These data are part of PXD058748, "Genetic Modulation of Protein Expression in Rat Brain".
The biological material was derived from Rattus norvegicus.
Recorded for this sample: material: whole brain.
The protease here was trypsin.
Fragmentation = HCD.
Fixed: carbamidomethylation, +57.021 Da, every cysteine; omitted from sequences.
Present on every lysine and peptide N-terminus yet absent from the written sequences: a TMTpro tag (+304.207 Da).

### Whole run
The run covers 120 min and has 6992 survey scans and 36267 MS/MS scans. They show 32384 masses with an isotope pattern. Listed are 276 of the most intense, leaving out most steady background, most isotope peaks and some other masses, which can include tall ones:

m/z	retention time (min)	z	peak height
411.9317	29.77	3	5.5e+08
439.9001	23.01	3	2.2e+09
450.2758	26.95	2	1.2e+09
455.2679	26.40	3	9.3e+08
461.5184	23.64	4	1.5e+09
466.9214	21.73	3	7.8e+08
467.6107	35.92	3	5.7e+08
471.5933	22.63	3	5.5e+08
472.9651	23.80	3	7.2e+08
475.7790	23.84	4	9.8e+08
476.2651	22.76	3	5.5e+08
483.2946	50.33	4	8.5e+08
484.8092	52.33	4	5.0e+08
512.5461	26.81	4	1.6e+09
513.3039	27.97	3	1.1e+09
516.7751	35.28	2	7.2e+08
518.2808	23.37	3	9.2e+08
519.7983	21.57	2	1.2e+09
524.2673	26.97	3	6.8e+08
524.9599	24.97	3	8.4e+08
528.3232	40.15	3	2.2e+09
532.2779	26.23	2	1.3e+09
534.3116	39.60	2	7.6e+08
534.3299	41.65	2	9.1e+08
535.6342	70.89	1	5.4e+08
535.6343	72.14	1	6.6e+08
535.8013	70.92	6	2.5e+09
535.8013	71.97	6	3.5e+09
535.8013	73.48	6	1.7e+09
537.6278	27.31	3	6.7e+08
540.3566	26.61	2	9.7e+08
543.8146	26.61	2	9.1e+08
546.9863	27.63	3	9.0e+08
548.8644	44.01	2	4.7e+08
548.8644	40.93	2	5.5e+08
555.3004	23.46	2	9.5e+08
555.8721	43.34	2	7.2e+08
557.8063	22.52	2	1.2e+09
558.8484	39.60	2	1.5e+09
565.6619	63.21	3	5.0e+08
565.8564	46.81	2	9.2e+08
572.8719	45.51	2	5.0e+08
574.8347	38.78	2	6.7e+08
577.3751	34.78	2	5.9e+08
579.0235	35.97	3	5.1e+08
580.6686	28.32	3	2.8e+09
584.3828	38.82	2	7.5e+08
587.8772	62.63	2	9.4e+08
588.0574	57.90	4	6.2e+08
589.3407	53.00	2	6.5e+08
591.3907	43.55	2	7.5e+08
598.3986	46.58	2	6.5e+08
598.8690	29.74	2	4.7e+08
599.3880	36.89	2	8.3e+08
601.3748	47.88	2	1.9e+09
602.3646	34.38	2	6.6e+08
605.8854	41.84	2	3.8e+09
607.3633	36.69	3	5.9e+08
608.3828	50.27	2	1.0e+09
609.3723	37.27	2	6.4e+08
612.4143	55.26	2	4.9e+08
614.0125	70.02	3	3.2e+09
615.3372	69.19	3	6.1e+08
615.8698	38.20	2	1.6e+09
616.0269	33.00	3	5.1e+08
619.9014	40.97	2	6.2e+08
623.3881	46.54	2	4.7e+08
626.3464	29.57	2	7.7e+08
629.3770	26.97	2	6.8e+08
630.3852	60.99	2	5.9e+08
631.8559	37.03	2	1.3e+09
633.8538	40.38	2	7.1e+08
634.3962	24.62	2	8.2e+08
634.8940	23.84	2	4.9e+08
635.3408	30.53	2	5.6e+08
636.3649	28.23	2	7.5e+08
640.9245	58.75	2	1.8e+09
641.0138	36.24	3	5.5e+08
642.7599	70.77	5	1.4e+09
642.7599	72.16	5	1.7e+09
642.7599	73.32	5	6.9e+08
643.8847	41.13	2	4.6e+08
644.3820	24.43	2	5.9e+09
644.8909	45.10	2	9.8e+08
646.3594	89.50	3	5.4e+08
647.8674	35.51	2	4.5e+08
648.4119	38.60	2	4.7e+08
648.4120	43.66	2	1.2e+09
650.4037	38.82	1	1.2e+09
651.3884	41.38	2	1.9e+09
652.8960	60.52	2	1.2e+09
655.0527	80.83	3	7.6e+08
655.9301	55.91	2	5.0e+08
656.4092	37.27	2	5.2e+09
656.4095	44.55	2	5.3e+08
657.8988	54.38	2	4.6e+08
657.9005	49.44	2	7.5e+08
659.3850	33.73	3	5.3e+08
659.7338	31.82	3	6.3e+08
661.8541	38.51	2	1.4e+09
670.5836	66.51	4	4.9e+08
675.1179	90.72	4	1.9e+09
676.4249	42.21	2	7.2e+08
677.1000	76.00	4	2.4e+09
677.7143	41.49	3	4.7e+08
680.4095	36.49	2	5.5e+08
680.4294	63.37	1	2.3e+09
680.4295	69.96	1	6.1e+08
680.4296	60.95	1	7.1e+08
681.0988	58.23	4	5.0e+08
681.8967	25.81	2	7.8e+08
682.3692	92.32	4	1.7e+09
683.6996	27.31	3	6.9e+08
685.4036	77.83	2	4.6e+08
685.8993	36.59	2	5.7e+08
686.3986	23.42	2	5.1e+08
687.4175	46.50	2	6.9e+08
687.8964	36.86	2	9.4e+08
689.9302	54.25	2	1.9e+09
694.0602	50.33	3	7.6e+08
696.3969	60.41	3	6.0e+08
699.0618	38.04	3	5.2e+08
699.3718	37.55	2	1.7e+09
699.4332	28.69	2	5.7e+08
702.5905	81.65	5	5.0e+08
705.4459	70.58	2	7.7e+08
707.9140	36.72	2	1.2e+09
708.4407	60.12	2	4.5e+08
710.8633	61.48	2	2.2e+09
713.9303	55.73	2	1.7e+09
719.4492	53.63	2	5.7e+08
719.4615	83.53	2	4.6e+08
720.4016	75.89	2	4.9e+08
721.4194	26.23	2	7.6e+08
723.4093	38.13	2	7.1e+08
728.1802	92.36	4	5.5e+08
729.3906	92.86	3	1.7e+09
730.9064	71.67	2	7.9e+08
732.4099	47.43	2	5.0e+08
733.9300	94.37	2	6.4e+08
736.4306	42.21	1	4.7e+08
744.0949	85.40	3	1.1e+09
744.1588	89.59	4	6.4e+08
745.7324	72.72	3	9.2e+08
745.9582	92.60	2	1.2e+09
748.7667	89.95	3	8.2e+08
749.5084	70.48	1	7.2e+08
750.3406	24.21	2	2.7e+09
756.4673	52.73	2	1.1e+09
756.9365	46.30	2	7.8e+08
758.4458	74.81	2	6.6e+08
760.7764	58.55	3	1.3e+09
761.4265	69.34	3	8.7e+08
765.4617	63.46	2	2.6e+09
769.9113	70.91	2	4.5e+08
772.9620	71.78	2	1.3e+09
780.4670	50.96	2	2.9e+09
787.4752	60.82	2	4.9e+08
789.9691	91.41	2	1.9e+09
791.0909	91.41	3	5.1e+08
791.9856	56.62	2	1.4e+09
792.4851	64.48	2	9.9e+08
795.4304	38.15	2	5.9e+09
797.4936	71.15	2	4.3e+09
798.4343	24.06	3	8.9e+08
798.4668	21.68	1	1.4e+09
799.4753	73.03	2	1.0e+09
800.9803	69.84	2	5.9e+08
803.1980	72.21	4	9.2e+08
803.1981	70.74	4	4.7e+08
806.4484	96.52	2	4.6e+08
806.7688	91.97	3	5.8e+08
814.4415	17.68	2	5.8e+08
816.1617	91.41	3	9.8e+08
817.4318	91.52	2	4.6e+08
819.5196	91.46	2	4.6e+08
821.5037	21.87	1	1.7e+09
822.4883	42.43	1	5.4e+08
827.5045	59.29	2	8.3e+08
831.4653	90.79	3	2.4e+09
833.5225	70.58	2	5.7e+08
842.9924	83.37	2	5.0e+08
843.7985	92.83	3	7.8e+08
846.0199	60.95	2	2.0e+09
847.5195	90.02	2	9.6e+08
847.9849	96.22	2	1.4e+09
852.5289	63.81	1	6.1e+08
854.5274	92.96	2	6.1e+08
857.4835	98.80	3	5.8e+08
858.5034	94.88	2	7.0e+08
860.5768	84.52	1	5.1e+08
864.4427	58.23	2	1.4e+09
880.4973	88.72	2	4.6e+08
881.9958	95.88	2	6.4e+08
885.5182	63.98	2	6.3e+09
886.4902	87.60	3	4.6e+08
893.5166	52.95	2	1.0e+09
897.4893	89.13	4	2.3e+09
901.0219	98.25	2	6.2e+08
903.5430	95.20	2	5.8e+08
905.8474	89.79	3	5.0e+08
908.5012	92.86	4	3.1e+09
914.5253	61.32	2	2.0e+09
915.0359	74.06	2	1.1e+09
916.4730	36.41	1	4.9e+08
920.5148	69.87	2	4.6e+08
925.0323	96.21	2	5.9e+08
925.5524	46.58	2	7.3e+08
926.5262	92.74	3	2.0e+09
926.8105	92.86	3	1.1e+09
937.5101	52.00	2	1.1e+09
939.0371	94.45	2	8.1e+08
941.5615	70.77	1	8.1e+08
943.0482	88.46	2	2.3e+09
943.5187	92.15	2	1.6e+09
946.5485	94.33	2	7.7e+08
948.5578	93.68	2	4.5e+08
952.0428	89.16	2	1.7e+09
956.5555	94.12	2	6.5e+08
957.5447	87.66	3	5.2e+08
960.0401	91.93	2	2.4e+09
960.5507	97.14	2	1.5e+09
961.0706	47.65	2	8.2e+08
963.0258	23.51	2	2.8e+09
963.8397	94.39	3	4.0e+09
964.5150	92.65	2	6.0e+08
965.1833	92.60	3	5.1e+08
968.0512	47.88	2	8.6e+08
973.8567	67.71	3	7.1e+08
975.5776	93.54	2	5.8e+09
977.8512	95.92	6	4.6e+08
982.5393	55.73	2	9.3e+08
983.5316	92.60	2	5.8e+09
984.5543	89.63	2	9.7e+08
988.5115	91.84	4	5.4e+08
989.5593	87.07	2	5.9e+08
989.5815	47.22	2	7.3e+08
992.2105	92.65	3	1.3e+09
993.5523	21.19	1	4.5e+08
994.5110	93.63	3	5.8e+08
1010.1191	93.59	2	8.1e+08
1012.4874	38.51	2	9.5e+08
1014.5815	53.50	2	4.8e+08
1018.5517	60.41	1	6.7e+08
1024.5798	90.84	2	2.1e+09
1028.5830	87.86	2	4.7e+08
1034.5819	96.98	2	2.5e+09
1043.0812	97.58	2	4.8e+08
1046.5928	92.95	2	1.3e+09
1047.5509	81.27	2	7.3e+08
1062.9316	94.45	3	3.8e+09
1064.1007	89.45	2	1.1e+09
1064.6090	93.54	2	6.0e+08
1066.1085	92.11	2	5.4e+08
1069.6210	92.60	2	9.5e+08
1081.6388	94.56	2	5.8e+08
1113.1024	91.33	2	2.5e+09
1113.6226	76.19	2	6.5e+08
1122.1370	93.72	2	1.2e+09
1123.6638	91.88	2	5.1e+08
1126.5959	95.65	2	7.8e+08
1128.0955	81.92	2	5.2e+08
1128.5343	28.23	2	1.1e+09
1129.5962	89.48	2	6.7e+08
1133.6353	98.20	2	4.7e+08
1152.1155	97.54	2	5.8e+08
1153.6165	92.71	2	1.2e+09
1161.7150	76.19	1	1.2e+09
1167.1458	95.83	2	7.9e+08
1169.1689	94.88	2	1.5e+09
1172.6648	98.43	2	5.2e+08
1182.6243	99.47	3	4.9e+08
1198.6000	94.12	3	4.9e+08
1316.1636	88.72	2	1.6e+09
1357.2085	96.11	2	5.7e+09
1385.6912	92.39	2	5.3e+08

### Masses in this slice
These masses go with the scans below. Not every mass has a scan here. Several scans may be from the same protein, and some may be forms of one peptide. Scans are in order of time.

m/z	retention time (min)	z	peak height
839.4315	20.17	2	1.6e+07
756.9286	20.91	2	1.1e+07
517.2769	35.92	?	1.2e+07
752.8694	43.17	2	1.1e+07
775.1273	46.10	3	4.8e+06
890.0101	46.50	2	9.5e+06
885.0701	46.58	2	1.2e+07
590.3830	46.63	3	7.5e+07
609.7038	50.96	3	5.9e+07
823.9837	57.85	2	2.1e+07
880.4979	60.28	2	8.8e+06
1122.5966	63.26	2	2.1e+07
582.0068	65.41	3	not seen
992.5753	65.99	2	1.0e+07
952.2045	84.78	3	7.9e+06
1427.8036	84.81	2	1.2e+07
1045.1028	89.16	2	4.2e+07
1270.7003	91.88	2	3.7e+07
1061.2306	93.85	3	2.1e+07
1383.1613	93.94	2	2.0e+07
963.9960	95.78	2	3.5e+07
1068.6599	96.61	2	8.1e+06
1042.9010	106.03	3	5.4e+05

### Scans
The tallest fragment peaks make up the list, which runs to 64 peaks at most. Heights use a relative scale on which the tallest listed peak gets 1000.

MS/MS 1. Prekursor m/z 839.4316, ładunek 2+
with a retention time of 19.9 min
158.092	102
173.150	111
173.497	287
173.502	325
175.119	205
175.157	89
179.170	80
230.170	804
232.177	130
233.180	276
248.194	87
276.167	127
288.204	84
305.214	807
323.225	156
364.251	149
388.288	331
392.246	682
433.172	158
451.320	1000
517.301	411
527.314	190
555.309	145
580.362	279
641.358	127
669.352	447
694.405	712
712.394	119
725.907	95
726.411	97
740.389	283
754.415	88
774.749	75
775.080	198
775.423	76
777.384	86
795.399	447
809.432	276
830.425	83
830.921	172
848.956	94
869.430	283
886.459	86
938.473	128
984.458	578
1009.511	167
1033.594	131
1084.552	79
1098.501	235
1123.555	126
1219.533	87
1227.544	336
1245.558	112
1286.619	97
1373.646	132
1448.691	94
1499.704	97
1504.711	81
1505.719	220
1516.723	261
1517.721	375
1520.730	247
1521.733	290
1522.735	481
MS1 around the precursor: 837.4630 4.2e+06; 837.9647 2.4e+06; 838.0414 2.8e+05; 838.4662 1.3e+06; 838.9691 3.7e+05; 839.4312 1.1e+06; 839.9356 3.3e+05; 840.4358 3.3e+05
Putative IDs:
1. SYNAEDNEK: 0.99
Identified fragments:
ion	m/z
y1	451.320
cleaved tag	305.214
y3	694.405
b1	392.246
b6	984.458
b3	669.352
b8	1227.544
b4	740.389
b5	869.430
y2	580.362
y4	809.432
b7	1098.501
a2	527.314
p-NH3^2+	830.921
y6	1009.511
a1	364.251
b2	555.309
y5	938.473
a3	641.358
y7	1123.555
a4	712.394
y8	1286.619
p-H2O^2+	830.425

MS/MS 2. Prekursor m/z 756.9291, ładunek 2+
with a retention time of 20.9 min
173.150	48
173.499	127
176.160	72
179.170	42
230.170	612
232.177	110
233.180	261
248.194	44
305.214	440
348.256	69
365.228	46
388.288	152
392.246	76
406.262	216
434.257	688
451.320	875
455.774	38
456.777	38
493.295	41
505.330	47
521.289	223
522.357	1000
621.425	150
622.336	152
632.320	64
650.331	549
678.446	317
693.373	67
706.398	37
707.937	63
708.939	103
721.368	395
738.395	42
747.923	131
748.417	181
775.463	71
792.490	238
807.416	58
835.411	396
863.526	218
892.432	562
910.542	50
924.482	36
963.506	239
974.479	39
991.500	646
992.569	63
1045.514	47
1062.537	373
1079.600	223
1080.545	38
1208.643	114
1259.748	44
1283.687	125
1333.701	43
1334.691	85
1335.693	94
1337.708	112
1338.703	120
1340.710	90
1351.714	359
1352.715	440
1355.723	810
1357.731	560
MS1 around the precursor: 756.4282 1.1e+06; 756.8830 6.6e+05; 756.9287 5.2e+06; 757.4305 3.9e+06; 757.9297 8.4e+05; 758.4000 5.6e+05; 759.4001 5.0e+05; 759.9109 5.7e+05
Putative IDs:
1. ESEANGVAK: 0.99
Identified fragments:
ion	m/z
y2	522.357
y1	451.320
b1	434.257
b7	991.500
b6	892.432
b3	650.331
cleaved tag	305.214
b5	835.411
b4	721.368
b8	1062.537
y4	678.446
a7	963.506
y5	792.490
y8	1079.600
b2	521.289
y6	863.526
a1	406.262
p-NH3^2+	748.417
a3	622.336
y3	621.425
p-H2O^2+	747.923
y5-NH3	775.463
a4	693.373
b3-H2O	632.320
y7	992.569
a5	807.416
b8-NH3	1045.514
y2-NH3	505.330
a2	493.295
b7-NH3	974.479

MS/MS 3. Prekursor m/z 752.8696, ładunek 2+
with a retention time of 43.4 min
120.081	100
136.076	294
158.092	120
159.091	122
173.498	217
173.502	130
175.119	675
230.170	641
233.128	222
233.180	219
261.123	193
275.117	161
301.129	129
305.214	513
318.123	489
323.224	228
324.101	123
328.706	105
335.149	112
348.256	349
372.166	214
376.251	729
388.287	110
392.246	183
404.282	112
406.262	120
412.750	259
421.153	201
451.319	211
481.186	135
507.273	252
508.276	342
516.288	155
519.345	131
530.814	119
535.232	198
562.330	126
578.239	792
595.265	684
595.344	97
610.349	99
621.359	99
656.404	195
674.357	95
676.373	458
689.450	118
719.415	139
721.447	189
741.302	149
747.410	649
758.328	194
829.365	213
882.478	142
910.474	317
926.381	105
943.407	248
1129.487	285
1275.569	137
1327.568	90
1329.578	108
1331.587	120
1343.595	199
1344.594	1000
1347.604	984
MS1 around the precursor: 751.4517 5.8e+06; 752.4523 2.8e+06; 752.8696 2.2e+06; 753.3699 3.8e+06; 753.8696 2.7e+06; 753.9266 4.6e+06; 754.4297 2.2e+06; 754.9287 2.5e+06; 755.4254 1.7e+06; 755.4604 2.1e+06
Putative IDs:
1. AWNAYPYCR: 0.99
Identified fragments:
ion	m/z
y4-NH3	578.239
b1	376.251
y4	595.265
y1	175.119
b4	747.410
cleaved tag	305.214
y2-NH3	318.123
b3	676.373
a1	348.256
b5	910.474
imm. Y	136.076
y8	1129.487
y7	943.407
internal YP-CO	233.128
internal WNA	372.166
y6	829.365
internal PYC	421.153
internal WNAY	535.232
y5	758.328
internal YP	261.123
y5-NH3	741.302
a5	882.478
a4	719.415
y3-NH3	481.186
internal WN	301.129
b2	562.330
internal YC	324.101
imm. W	159.091
y1-NH3	158.092
y2	335.149
y7-NH3	926.381

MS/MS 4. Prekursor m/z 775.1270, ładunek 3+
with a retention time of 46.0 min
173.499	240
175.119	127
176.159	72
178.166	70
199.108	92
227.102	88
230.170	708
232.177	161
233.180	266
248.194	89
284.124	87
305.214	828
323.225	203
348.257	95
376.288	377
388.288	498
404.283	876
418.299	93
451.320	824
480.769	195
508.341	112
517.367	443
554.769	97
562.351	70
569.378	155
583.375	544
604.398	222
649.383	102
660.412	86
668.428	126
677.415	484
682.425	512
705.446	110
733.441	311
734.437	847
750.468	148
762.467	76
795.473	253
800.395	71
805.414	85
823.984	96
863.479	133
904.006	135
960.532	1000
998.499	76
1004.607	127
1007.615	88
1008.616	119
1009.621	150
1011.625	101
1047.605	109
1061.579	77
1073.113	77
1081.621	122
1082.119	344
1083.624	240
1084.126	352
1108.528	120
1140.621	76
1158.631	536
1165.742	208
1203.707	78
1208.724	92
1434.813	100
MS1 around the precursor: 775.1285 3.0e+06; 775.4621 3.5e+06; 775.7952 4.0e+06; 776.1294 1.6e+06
Putative IDs:
1. VLSEKPTPEGPEK: 0.99
Identified fragments:
ion	m/z
y6	960.532
b1	404.283
y4	734.437
cleaved tag	305.214
y1	451.320
b5^2+	583.375
y8	1158.631
b7^2+	682.425
y3	677.415
b2	517.367
a1	376.288
b4	733.441
b9^2+	795.473
b3	604.398
b5	1165.742
y6^2+	480.769
y11^2+	904.006
y5	863.479
a4	705.446
internal SEK	649.383
b10^2+	823.984
internal PT	199.108
internal PE	227.102
internal PEG	284.124
y7	1061.579
y8-H2O	1140.621
internal LSEK	762.467
y2-H2O	562.351

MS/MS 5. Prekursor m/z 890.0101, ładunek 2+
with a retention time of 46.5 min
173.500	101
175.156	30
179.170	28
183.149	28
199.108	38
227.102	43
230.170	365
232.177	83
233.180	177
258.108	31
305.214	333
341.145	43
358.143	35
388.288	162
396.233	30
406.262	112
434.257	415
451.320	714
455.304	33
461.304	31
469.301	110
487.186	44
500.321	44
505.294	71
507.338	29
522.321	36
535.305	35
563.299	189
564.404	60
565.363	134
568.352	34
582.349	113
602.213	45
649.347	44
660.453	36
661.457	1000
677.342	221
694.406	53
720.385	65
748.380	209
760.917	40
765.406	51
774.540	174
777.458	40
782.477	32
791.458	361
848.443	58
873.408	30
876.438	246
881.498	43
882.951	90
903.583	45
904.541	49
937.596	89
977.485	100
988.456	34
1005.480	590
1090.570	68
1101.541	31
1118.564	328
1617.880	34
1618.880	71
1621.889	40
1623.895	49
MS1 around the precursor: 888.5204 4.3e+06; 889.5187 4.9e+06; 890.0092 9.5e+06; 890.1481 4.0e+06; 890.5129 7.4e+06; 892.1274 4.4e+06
Putative IDs:
1. EENAQELPIK: 0.99
Identified fragments:
ion	m/z
y3	661.457
y1	451.320
b6	1005.480
b1	434.257
cleaved tag	305.214
b7	1118.564
b5	876.438
b3	677.342
b4	748.380
b2	563.299
y4	774.540
a1	406.262
a6	977.485
a7	1090.570
a4	720.385
y2	564.404
a5	848.443
y5	903.583
a3	649.347
p-NH3^2+	881.498
a2	535.305
b6-NH3	988.456
b7-NH3	1101.541
internal QE	258.108

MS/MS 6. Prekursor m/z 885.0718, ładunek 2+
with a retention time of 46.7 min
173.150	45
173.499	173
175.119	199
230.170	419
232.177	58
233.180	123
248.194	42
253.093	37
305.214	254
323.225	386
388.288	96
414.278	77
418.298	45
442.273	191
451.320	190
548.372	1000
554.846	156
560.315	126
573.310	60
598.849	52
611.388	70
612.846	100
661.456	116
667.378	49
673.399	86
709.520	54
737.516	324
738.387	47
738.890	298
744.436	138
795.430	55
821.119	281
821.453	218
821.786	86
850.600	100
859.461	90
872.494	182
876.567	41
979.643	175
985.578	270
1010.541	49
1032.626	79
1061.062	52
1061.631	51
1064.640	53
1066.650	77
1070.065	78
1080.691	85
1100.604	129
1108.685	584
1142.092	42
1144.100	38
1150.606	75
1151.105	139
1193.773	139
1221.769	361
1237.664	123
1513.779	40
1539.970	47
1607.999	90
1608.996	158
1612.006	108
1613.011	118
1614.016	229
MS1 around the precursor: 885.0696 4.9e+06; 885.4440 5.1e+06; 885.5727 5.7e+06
Putative IDs:
1. KLEEIPK: 0.98
Identified fragments:
ion	m/z
y2	548.372
b4	1108.685
b5	1221.769
b1	737.516
cleaved tag	305.214
y1	451.320
b3	979.643
b4^2+	554.846
a5	1193.773
y3	661.456
b2	850.600
a4	1080.691
y6	1032.626
b5^2+	611.388
a1	709.520

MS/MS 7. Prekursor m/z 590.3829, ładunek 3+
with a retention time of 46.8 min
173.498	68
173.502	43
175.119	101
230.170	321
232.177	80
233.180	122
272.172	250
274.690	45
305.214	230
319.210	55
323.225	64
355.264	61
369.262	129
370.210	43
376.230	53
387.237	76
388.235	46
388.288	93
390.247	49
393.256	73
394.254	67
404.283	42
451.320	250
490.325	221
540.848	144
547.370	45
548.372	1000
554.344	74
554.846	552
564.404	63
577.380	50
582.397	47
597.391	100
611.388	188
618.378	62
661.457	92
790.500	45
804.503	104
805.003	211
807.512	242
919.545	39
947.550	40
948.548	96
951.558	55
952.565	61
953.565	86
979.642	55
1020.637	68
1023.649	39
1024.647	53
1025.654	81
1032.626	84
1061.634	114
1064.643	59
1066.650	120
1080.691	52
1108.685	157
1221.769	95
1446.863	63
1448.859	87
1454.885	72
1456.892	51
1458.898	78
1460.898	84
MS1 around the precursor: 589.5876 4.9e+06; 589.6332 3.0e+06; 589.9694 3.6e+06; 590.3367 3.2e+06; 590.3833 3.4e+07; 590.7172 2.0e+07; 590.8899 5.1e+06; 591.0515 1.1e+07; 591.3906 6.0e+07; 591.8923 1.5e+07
Same neutral mass as scan 6, in a different charge state and at about the same time. The peaks in common include scan 6's b4, b4^2+, b5, b5^2+, y1, y2, y3 and y6.
Putative IDs:
1. KLEEIPK: 0.99
Identified fragments:
ion	m/z
y2	548.372
b4^2+	554.846
y1	451.320
cleaved tag	305.214
b3^2+	490.325
b5^2+	611.388
b4	1108.685
b1^2+	369.262
b5	1221.769
y3	661.457
y6	1032.626
y4-NH3^2+	387.237
b3	979.642
a4	1080.691
y4	790.500
y2^2+	274.690
y5	919.545

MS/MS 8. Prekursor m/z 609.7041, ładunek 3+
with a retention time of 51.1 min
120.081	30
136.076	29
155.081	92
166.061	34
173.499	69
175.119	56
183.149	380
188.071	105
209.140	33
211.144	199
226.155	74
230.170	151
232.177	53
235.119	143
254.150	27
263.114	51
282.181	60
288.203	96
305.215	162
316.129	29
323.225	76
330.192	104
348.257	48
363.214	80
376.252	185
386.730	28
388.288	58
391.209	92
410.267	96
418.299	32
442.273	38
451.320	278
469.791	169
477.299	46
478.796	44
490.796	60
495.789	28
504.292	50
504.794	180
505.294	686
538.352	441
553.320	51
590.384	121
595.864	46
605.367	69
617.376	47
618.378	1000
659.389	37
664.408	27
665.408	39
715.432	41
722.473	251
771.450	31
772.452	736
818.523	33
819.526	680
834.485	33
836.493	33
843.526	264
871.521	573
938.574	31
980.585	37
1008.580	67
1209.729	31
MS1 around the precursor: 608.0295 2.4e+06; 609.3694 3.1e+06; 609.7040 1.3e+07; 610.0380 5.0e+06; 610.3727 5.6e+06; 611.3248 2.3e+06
Putative IDs:
1. AELPGVHPLASK: 0.99
Identified fragments:
ion	m/z
b3	618.378
b5	772.452
b2	505.294
y5	819.526
b6	871.521
y2	538.352
internal LP-CO	183.149
y1	451.320
a6	843.526
y4	722.473
internal LP	211.144
b1	376.252
b7^2+	504.794
y6-H2O^2+	469.791
cleaved tag	305.215
internal HP	235.119
a3	590.384
y5^2+	410.267
internal PG	155.081
internal PGVH	391.209
y9^2+	605.367
b7	1008.580
internal PLA	282.181
b8^2+	553.320
a1	348.257
a2	477.299
y6^2+	478.796
b4	715.432
a7	980.585
y9	1209.729
y6-H2O	938.574
b7-H2O^2+	495.789
internal PGV	254.150

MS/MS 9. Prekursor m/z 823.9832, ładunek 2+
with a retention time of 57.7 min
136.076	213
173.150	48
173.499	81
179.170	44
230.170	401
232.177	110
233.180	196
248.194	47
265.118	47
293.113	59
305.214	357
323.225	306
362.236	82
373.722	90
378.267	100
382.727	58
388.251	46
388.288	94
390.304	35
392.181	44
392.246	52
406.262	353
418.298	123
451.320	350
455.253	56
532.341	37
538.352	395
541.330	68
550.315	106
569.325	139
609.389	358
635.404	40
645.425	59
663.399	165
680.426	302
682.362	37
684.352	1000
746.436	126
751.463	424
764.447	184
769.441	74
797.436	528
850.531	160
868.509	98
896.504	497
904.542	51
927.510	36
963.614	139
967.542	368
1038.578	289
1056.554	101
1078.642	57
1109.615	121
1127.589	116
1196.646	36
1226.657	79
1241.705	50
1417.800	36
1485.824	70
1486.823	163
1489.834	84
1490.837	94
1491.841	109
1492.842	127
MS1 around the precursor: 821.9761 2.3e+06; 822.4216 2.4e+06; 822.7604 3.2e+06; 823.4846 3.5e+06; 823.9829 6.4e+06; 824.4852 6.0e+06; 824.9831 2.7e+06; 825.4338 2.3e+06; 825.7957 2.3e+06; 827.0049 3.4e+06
Putative IDs:
1. TYDLVAAASK: 0.99
Identified fragments:
ion	m/z
b3	684.352
b4	797.436
b5	896.504
y5	751.463
y2	538.352
b6	967.542
y3	609.389
cleaved tag	305.214
b1	406.262
y1	451.320
y4	680.426
b7	1038.578
imm. Y	136.076
y4-NH3	663.399
y6	850.531
b2	569.325
y7	963.614
b8	1109.615
a1	378.267
a5	868.509
a4	769.441
a2	541.330
y8	1078.642
y9	1241.705
internal YDL	392.181
b9	1196.646

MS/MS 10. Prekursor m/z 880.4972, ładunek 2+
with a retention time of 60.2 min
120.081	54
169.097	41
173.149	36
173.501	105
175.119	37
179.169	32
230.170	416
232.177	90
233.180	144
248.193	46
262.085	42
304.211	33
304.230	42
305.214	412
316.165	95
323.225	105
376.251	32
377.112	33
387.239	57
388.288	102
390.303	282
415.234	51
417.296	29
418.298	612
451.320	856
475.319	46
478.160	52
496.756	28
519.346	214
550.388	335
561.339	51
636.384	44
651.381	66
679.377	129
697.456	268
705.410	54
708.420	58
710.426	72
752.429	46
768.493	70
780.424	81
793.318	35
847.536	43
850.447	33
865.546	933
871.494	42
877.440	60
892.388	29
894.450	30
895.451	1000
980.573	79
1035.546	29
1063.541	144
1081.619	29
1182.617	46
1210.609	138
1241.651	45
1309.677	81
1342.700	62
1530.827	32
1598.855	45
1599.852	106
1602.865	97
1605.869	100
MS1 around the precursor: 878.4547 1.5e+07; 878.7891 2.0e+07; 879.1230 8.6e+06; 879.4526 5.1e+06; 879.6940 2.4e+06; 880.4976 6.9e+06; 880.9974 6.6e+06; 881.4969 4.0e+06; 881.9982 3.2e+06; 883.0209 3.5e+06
Putative IDs:
1. LTCTDPAFVK: 0.99
Identified fragments:
ion	m/z
b5	895.451
y5	865.546
y1	451.320
b1	418.298
cleaved tag	305.214
y2	550.388
a1	390.303
y3	697.456
b2	519.346
b7	1063.541
b8	1210.609
b3	679.377
internal PAF	316.165
b4	780.424
b9	1309.677
y6	980.573
y4	768.493
a3	651.381
y9	1342.700
b5-H2O	877.440
imm. F	120.081
internal TCTD	478.160
internal PAFV	415.234
a4	752.429
a8	1182.617
y8	1241.651
p-H2O^2+	871.494
internal TC	262.085
internal PA	169.097
internal CTD	377.112
a7	1035.546
y7	1081.619

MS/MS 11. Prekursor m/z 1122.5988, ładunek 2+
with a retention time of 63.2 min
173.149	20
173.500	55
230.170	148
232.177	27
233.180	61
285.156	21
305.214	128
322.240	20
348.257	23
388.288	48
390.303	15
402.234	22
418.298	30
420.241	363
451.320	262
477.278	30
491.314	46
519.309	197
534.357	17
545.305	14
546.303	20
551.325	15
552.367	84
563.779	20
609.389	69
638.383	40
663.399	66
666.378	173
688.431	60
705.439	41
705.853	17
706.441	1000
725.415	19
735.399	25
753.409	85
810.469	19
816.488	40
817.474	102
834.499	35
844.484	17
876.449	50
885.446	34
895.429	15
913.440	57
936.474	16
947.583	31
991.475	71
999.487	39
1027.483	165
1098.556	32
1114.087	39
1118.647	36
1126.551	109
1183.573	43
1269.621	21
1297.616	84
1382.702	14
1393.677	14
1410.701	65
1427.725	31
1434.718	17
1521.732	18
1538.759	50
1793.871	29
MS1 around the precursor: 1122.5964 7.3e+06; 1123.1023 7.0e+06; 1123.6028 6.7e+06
Putative IDs:
1. DVFSCNVGNLQPGTK: 0.99
Identified fragments:
ion	m/z
y4	706.441
b1	420.241
y1	451.320
b2	519.309
b3	666.378
b6	1027.483
cleaved tag	305.214
b7	1126.551
y5-NH3	817.474
b4	753.409
y2	552.367
b9	1297.616
y3	609.389
b10	1410.701
y4-H2O	688.431
b5	913.440
b11	1538.759
a2	491.314
b8	1183.573
y5-H2O	816.488
a3	638.383
a6	999.487
p-NH3^2+	1114.087
y8	1118.647
y5	834.499
a5	885.446
a7	1098.556
y6	947.583
b14	1793.871
b4-H2O	735.399
a9	1269.621
internal GNL	285.156
a4	725.415
b11-NH3	1521.732
y2-H2O	534.357
b5-H2O	895.429
a10	1382.702
b10-NH3	1393.677

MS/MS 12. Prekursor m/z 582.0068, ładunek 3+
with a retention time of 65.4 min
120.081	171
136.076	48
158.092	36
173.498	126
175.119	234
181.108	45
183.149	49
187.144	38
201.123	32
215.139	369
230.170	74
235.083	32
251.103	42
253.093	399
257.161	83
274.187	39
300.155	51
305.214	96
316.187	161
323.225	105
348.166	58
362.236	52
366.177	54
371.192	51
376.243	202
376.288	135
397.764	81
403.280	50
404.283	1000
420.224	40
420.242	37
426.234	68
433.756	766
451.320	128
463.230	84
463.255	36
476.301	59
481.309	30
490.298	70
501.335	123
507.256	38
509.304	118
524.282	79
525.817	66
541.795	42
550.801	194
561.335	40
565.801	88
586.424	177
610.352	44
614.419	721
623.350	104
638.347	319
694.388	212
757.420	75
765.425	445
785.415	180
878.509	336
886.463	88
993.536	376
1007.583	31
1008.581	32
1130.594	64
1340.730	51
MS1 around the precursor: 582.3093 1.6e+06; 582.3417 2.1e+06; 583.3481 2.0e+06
Putative IDs:
1. VPIHDIAAVSYVR: 0.99
Identified fragments:
ion	m/z
b1	404.283
b5^2+	433.756
b3	614.419
y7	765.425
internal HD	253.093
y9	993.536
y8	878.509
y1	175.119
y6	694.388
b4^2+	376.243
a3	586.424
a1	376.288
b2	501.335
y5	623.350
cleaved tag	305.214
y10^2+	565.801
internal PIHD	463.230
y2-NH3	257.161
y4	524.282
b6^2+	490.298
b7^2+	525.817
y10	1130.594
internal IHD	366.177
internal DIAA	371.192
y12	1340.730
internal DIA	300.155
imm. Y	136.076
internal SY	251.103
y3-NH3	420.224
b8^2+	561.335
y2	274.187
y4-NH3	507.256
y1-NH3	158.092

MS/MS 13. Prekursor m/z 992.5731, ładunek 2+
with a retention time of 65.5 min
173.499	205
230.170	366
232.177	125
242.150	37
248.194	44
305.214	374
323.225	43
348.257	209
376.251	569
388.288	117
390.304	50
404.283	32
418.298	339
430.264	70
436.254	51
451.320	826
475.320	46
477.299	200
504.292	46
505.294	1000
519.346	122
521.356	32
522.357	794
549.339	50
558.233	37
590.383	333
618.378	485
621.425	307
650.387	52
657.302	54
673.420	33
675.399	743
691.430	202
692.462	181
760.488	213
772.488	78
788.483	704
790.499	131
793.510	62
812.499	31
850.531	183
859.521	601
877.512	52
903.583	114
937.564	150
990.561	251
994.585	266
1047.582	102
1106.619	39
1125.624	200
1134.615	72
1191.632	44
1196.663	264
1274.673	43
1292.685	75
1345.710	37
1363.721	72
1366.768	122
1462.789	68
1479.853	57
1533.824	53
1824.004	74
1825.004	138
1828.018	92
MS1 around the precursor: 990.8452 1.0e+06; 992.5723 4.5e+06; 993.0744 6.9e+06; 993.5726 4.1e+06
Putative IDs:
1. AEIGIAMGSGTAVAK: 0.99
Identified fragments:
ion	m/z
b2	505.294
y1	451.320
y2	522.357
b4	675.399
b5	788.483
b6	859.521
b1	376.251
b3	618.378
cleaved tag	305.214
a3	590.383
y3	621.425
y8	994.585
y10	1196.663
b7	990.561
a5	760.488
a1	348.257
a2	477.299
y9	1125.624
y6	850.531
y4	692.462
y7	937.564
y12	1366.768
b8	1047.582
b11	1292.685
b12	1363.721
b9	1134.615
b13	1462.789
y5	793.510
y13	1479.853
b14	1533.824
b10	1191.632
b11-H2O	1274.673
a9	1106.619
internal GIA	242.150
b12-H2O	1345.710

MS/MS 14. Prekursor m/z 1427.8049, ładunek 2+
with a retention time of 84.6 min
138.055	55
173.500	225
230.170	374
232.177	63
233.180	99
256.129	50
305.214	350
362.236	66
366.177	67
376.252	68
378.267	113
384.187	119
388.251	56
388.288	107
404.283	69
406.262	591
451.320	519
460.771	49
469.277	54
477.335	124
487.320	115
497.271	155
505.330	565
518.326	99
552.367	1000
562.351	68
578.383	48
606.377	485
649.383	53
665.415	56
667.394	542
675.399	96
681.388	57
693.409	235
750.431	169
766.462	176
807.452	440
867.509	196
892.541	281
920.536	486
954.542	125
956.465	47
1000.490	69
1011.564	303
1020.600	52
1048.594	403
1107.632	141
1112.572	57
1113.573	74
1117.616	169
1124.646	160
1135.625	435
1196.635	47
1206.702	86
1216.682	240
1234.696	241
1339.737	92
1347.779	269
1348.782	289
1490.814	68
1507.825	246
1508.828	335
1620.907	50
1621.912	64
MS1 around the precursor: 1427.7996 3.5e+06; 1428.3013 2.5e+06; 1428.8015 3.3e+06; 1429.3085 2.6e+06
Putative IDs:
1. TVTSGGIQSVLPASQLGSTVDTK: 0.99
Identified fragments:
ion	m/z
y2	552.367
b1	406.262
b2	505.330
y3	667.394
y1	451.320
b7	920.536
b3	606.377
b6	807.452
b9	1135.625
b8	1048.594
cleaved tag	305.214
y12 isotope	1508.828
y7	1011.564
b11 isotope	1348.782
a7	892.541
b11	1347.779
y12	1507.825
b10	1234.696
b10-H2O	1216.682
b4	693.409
y5	867.509
y4	766.462
b9-H2O	1117.616
b5	750.431
y8	1124.646
internal PASQL	497.271
a9	1107.632
y6	954.542
a2	477.335
internal PASQ	384.187
b2-H2O	487.320
a1	378.267
b4-H2O	675.399
y10	1339.737
a10	1206.702
y13 isotope	1621.912
a4	665.415
y3-H2O	649.383
a8	1020.600
internal PAS	256.129
y13	1620.907
a3	578.383

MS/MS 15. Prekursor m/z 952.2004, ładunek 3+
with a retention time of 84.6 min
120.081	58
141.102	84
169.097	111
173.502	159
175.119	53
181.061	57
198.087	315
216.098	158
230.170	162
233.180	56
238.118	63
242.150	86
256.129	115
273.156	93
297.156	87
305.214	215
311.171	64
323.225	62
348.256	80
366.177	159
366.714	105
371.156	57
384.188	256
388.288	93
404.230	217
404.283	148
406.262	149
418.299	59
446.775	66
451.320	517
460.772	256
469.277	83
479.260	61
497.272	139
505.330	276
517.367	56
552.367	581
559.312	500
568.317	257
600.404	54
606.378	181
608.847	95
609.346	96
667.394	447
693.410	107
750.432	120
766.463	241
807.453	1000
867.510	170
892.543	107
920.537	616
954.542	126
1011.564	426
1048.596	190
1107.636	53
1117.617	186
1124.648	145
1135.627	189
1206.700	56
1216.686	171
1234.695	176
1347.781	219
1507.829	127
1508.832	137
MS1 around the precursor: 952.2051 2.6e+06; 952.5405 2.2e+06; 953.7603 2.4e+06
The same neutral mass as scan 14, in a different charge state and at about the same time. Shared peaks include that scan's y2, y3, y4, y5, y6, y7, y8 and y12.
Putative IDs:
1. TVTSGGIQSVLPASQLGSTVDTK: 0.99
Identified fragments:
ion	m/z
b6	807.453
b7	920.537
y2	552.367
y1	451.320
y3	667.394
y7	1011.564
internal QS-H2O	198.087
b2	505.330
internal PASQ	384.188
y4	766.463
b11	1347.781
cleaved tag	305.214
b8	1048.596
b9	1135.627
b9-H2O	1117.617
b3	606.378
b10	1234.695
b10-H2O	1216.686
y5	867.510
internal QS	216.098
b1	406.262
y8	1124.648
internal PASQL	497.272
y12 isotope	1508.832
y12	1507.829
y6	954.542
b5	750.432
internal PAS	256.129
internal PA	169.097
a7	892.543
b4	693.410
internal IQ	242.150
internal PA-CO	141.102
internal PAS-H2O	238.118
a10	1206.700
a9	1107.636

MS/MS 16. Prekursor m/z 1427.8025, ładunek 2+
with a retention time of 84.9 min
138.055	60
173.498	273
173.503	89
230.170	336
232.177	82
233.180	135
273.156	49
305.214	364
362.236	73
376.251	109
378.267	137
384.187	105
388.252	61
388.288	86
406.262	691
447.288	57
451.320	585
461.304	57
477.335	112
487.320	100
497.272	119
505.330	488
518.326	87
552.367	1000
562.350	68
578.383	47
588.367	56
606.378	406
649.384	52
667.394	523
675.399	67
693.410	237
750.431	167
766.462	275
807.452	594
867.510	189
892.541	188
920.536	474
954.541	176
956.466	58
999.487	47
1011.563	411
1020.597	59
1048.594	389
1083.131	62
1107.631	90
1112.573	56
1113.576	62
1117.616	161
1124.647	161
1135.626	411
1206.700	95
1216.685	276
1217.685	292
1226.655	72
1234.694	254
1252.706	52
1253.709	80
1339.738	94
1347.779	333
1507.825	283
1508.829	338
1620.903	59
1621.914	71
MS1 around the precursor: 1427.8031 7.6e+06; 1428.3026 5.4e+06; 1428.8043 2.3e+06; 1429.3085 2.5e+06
The same precursor as scan 14 and at about the same time. The peaks in common include scan 14's y4, y5, y6, y7, y8, y10, y12 and y13.
Putative IDs:
1. TVTSGGIQSVLPASQLGSTVDTK: 0.99
Identified fragments:
ion	m/z
y2	552.367
b1	406.262
b6	807.452
y1	451.320
y3	667.394
b2	505.330
b7	920.536
y7	1011.563
b9	1135.626
b3	606.378
b8	1048.594
cleaved tag	305.214
y12 isotope	1508.829
b11	1347.779
b10-H2O isotope	1217.685
y12	1507.825
b10-H2O	1216.685
y4	766.462
b10	1234.694
b4	693.410
y5	867.510
a7	892.541
y6	954.541
b5	750.431
b9-H2O	1117.616
y8	1124.647
a1	378.267
internal PASQL	497.272
a2	477.335
internal PASQ	384.187
b2-H2O	487.320
a10	1206.700
y10	1339.738
a9	1107.631
y9 isotope	1253.709
y13 isotope	1621.914
b4-H2O	675.399
y13	1620.903
a8	1020.597
b3-H2O	588.367
y9	1252.706
y3-H2O	649.384
a3	578.383

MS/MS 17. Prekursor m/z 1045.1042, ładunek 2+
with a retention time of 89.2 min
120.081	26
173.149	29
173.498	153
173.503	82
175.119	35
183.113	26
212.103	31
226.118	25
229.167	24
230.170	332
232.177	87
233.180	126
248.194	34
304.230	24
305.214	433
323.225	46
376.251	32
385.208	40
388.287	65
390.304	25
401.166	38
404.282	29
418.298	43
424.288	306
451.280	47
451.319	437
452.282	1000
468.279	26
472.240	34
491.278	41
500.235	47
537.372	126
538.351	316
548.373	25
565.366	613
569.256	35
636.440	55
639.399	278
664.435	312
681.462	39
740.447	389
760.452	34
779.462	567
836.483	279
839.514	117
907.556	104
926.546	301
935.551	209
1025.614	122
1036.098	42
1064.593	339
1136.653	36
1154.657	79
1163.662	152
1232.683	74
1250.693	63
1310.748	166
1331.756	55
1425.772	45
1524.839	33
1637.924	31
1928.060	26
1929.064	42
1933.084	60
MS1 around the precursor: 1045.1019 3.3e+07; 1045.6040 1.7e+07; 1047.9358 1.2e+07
Putative IDs:
1. FIVDGVEVSVTTSK: 0.99
Identified fragments:
ion	m/z
b1	452.282
b2	565.366
b4	779.462
y1	451.319
cleaved tag	305.214
y4	740.447
b7	1064.593
y2	538.351
b3	664.435
a1	424.288
y6	926.546
b5	836.483
y3	639.399
b6	935.551
y10	1310.748
b8	1163.662
a2	537.372
y7	1025.614
y5	839.514
a6	907.556
y8	1154.657
b9-H2O	1232.683
b9	1250.693
a3	636.440
b10-H2O	1331.756
y11	1425.772
p-H2O^2+	1036.098
internal IVDG	385.208
internal DGVE	401.166
y8-H2O	1136.653
y12	1524.839
y13	1637.924
imm. F	120.081

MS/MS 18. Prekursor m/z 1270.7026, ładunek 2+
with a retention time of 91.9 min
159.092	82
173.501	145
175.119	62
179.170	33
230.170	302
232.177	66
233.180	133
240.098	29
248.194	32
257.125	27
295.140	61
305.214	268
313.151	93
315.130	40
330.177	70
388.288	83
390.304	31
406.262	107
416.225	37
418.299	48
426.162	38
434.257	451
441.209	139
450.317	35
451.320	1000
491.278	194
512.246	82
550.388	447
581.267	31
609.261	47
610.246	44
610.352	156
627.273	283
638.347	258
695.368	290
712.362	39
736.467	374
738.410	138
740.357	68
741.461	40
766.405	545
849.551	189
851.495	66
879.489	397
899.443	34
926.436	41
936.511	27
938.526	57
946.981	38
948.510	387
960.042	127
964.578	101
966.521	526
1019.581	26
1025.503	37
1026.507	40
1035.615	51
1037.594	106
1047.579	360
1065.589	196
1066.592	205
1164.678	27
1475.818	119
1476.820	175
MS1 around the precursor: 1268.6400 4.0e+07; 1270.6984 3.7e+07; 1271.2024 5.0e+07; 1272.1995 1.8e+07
Putative IDs:
1. EGFGALSVPSQQADLWVK: 0.99
Identified fragments:
ion	m/z
y1	451.320
b5	766.405
b7	966.521
b1	434.257
y2	550.388
b6	879.489
b7-H2O	948.510
y3	736.467
b8-H2O	1047.579
b4	695.368
internal PSQQAD	627.273
cleaved tag	305.214
b3	638.347
b8 isotope	1066.592
b8	1065.589
b2	491.278
y4	849.551
y10 isotope	1476.820
a3	610.352
internal PSQQ	441.209
y10^2+	738.410
y10	1475.818
a1	406.262
a8	1037.594
y5	964.578
internal PSQ	313.151
internal PSQQA	512.246
imm. W	159.092
a6	851.495
internal PSQ-H2O	295.140
a7	938.526
y6	1035.615
internal QAD	315.130
internal QQ	257.125

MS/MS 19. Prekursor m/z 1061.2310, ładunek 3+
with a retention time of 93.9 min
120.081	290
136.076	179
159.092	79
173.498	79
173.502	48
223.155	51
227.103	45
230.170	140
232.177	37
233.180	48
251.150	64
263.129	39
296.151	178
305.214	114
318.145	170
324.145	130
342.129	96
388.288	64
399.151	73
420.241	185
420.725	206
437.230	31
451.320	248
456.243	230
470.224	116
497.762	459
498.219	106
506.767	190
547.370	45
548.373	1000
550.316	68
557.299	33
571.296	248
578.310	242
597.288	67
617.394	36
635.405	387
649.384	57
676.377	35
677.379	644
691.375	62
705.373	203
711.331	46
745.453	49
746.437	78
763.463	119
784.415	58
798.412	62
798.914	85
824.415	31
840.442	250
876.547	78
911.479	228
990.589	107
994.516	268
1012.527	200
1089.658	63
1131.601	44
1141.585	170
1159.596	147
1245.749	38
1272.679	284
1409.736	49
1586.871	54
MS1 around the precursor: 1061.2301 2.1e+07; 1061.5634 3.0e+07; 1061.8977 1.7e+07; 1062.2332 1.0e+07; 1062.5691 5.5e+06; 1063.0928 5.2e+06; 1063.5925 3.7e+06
Putative IDs:
1. DSAVYATFLHWPEDGVVNLQSPK: 0.99
Identified fragments:
ion	m/z
y2	548.373
b4	677.379
y3	635.405
imm. F	120.081
b9	1272.679
b7-H2O	994.516
b5	840.442
y1	451.320
b3	578.310
b6	911.479
b10^2+	705.373
b7	1012.527
b1	420.241
imm. Y	136.076
internal HW-CO	296.151
b8-H2O	1141.585
b8	1159.596
internal HW	324.145
y4	763.463
cleaved tag	305.214
y6	990.589
internal PEDGV	498.219
internal PED	342.129
b11^2+ isotope	798.914
imm. W	159.092
y4-NH3	746.437
y5	876.547
internal PEDG	399.151
a3	550.316
internal PEDGVV	597.288
internal LH	251.150
y7	1089.658
b11^2+	798.412
a4	649.384
y12	1586.871
internal LH-CO	223.155
b10	1409.736
y4-H2O	745.453
internal PE	227.103
a8	1131.601
y9	1245.749
y3-H2O	617.394
internal LHW	437.230

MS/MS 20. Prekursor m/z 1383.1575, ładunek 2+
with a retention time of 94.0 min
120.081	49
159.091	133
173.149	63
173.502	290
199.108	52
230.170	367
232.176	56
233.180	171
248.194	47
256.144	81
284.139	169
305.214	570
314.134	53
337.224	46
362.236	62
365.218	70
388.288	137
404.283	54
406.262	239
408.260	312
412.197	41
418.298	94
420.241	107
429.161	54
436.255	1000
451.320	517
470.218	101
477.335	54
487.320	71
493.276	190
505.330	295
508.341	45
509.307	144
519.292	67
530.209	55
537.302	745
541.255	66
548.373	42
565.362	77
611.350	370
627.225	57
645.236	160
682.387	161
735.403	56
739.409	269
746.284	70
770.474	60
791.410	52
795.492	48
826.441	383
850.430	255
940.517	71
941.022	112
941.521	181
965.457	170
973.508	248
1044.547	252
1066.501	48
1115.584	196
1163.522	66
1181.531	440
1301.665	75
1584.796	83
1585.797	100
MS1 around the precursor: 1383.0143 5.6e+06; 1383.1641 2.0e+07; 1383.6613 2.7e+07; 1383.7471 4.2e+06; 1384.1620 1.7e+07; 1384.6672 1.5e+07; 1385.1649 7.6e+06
Putative IDs:
1. MTPTDDTDPWWAAFSGACK: 0.99
Identified fragments:
ion	m/z
b1	436.255
b2	537.302
cleaved tag	305.214
y1	451.320
b8	1181.531
y5	826.441
y2	611.350
a1	408.260
y4	739.409
b5	850.430
y7	1044.547
y6	973.508
y8	1115.584
b6	965.457
internal PW	284.139
y3	682.387
internal PTDDTD	645.236
a2	509.307
imm. W	159.091
internal PWW	470.218
y11 isotope	1585.797
y11	1584.796
internal PW-CO	256.144
y9	1301.665
b2-H2O	519.292
b8-H2O	1163.522
internal PWWA	541.255
b4	735.403
internal PTDDT	530.209
internal PTDD	429.161
internal PTD	314.134
internal TP	199.108
imm. F	120.081
b7	1066.501

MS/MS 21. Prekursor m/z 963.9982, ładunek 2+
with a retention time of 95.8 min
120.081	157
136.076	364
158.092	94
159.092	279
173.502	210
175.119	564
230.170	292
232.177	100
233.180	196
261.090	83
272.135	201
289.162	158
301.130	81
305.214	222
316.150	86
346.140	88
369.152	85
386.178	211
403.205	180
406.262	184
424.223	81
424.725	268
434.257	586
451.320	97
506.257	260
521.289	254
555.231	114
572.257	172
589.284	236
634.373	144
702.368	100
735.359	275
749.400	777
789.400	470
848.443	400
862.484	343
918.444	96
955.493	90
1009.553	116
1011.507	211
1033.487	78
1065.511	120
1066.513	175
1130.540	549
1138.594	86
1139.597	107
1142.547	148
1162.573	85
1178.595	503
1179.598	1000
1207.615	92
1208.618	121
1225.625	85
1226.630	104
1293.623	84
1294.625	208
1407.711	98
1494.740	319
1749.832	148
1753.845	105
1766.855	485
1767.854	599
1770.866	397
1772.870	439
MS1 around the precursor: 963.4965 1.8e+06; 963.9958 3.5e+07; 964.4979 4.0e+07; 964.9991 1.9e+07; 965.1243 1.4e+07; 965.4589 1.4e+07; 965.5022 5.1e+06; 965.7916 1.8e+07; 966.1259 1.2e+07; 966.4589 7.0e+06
Putative IDs:
1. ESLDLFESIWNNR: 0.99
Identified fragments:
ion	m/z
b4	749.400
b1	434.257
y1	175.119
y9	1178.595
y6	789.400
b5	862.484
imm. W	159.092
b2	521.289
y4	589.284
cleaved tag	305.214
y3-NH3	386.178
y2-NH3	272.135
a1	406.262
y3	403.205
y4-NH3	572.257
y2	289.162
imm. F	120.081
b3	634.373
b8-H2O isotope	1208.618
y8	1065.511
b6	1009.553
b7 isotope	1139.597
b8 isotope	1226.630
y5	702.368
y7	918.444
y1-NH3	158.092
b8-H2O	1207.615
p-NH3^2+	955.493
b7	1138.594
internal SLD	316.150
b8	1225.625
y10	1293.623
internal WN	301.130

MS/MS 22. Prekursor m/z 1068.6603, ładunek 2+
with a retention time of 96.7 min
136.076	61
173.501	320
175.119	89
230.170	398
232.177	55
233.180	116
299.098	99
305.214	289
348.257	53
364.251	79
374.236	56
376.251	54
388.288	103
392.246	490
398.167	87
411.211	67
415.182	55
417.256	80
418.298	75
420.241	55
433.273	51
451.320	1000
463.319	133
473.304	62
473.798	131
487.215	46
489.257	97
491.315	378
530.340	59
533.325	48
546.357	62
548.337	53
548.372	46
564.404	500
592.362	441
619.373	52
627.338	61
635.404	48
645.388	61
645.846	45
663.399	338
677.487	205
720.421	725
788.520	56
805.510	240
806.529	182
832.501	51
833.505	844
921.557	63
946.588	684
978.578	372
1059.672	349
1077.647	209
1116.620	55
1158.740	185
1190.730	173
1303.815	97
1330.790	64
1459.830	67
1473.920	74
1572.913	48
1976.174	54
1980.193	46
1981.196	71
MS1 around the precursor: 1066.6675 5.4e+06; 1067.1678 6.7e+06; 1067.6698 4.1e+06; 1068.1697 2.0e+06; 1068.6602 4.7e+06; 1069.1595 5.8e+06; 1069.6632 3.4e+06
Putative IDs:
1. SVTAGIIIVGDEILK: 0.99
Identified fragments:
ion	m/z
y1	451.320
b6	833.505
b5	720.421
b7	946.588
y2	564.404
b1	392.246
b3	592.362
b2	491.315
y6	978.578
b8	1059.672
b4	663.399
cleaved tag	305.214
a6	805.510
y7	1077.647
y3	677.487
b9	1158.740
y4	806.529
y8	1190.730
a2	463.319
y9	1303.815
a1	364.251
y11	1473.920
b12	1459.830
b11	1330.790
y5	921.557
b2-H2O	473.304
b4-H2O	645.388
y4-H2O	788.520
internal GDEI	415.182
a4	635.404
b13	1572.913

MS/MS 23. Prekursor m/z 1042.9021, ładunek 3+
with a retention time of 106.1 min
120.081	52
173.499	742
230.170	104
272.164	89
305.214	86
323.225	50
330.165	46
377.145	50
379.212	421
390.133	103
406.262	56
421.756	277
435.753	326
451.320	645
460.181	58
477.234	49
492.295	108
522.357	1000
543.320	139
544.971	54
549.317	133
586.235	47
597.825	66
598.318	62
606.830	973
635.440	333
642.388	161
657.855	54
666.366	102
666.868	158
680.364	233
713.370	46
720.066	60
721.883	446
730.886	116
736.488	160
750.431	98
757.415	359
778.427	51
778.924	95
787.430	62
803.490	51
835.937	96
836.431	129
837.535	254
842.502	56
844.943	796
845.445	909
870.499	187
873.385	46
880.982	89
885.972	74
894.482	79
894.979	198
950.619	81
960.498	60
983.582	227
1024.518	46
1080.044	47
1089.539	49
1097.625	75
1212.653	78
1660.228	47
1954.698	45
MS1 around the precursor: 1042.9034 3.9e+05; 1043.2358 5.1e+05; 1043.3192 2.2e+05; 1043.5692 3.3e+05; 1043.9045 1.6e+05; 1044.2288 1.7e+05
Putative IDs:
1. THVDILNDFTLDVMEELTTLAK: 0.99
Identified fragments:
ion	m/z
y2	522.357
b8^2+	606.830
b12^2+ isotope	845.445
b12^2+	844.943
y1	451.320
b10-H2O^2+	721.883
b4^2+	379.212
b4	757.415
y3	635.440
b5^2+	435.753
y5	837.535
b9^2+	680.364
b6	983.582
b5	870.499
b3	642.388
y4	736.488
b2	543.320
b7^2+	549.317
b12-NH3^2+	836.431
b10^2+	730.886
b6^2+	492.295
internal MEE	390.133
b12-H2O^2+	835.937
b11-NH3^2+	778.924
b2^2+	272.164
cleaved tag	305.214
y6	950.619
b13^2+	894.482
b8	1212.653
b7	1097.625
b13-NH3^2+	885.972
b8-H2O^2+	597.825
b11^2+	787.430
b8-NH3^2+	598.318
a5	842.502
b1	406.262
imm. F	120.081
b11-H2O^2+	778.427
internal NDF	377.145
internal DFTL	477.234
b16-H2O^2+	1080.044
b15^2+	1024.518
internal TLD	330.165

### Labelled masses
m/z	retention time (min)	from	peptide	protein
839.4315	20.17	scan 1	SYNAEDNEK	Czib
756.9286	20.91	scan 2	ESEANGVAK	Stat1
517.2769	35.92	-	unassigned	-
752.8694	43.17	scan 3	AWNAYPYCR	Pitpna (or a close relative)
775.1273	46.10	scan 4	VLSEKPTPEGPEK	Slk
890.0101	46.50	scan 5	EENAQELPIK	a variant or close relative of Slk
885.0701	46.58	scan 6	KLEEIPK	Psmd12
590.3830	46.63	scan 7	KLEEIPK	Psmd12
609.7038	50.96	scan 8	AELPGVHPLASK	Umps
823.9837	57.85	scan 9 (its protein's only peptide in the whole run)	TYDLVAAASK	Gucy1b1 (rests on one peptide)
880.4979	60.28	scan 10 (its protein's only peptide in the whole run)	LTCTDPAFVK	Kit (rests on one peptide)
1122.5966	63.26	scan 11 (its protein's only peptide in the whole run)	DVFSCNVGNLQPGTK	Vwa5a (rests on one peptide)
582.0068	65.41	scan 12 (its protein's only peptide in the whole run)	VPIHDIAAVSYVR	Ccm2 (rests on one peptide)
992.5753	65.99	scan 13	AEIGIAMGSGTAVAK	Atp2a3 (or a close relative)
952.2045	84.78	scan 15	TVTSGGIQSVLPASQLGSTVDTK	Rab11fip5
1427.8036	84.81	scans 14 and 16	TVTSGGIQSVLPASQLGSTVDTK	Rab11fip5
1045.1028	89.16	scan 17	FIVDGVEVSVTTSK	Slk
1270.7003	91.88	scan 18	EGFGALSVPSQQADLWVK	Rab11fip5
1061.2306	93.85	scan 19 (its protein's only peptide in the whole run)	DSAVYATFLHWPEDGVVNLQSPK	Fuca1 (rests on one peptide)
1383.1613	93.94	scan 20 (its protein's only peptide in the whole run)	MTPTDDTDPWWAAFSGACK	Acy1a (or a close relative) (rests on one peptide)
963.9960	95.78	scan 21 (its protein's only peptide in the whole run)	ESLDLFESIWNNR	Gnal (rests on one peptide)
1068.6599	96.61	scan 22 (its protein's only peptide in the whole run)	SVTAGIIIVGDEILK	FAD synthase (A6J6F7) (rests on one peptide)
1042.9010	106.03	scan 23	THVDILNDFTLDVMEELTTLAK	Umps

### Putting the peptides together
- Scans 4, 5 and 17: 3 peptides of STE20-like serine/threonine-protein kinase (Slk, O08815) or of its close relatives.
- Scans 8 and 23: 2 peptides of Uridine 5'-monophosphate synthase (Umps, A0ABK0M2N2). These scans cover residues 231-242 and 282-303 of its 494 residues.
- Scans 14, 15, 16 and 18: 2 peptides of Rab11 family-interacting protein 5 (Rab11fip5, A0A0G2K1W1). These scans cover residues 1023-1040 and 1225-1247 of its 1317 residues.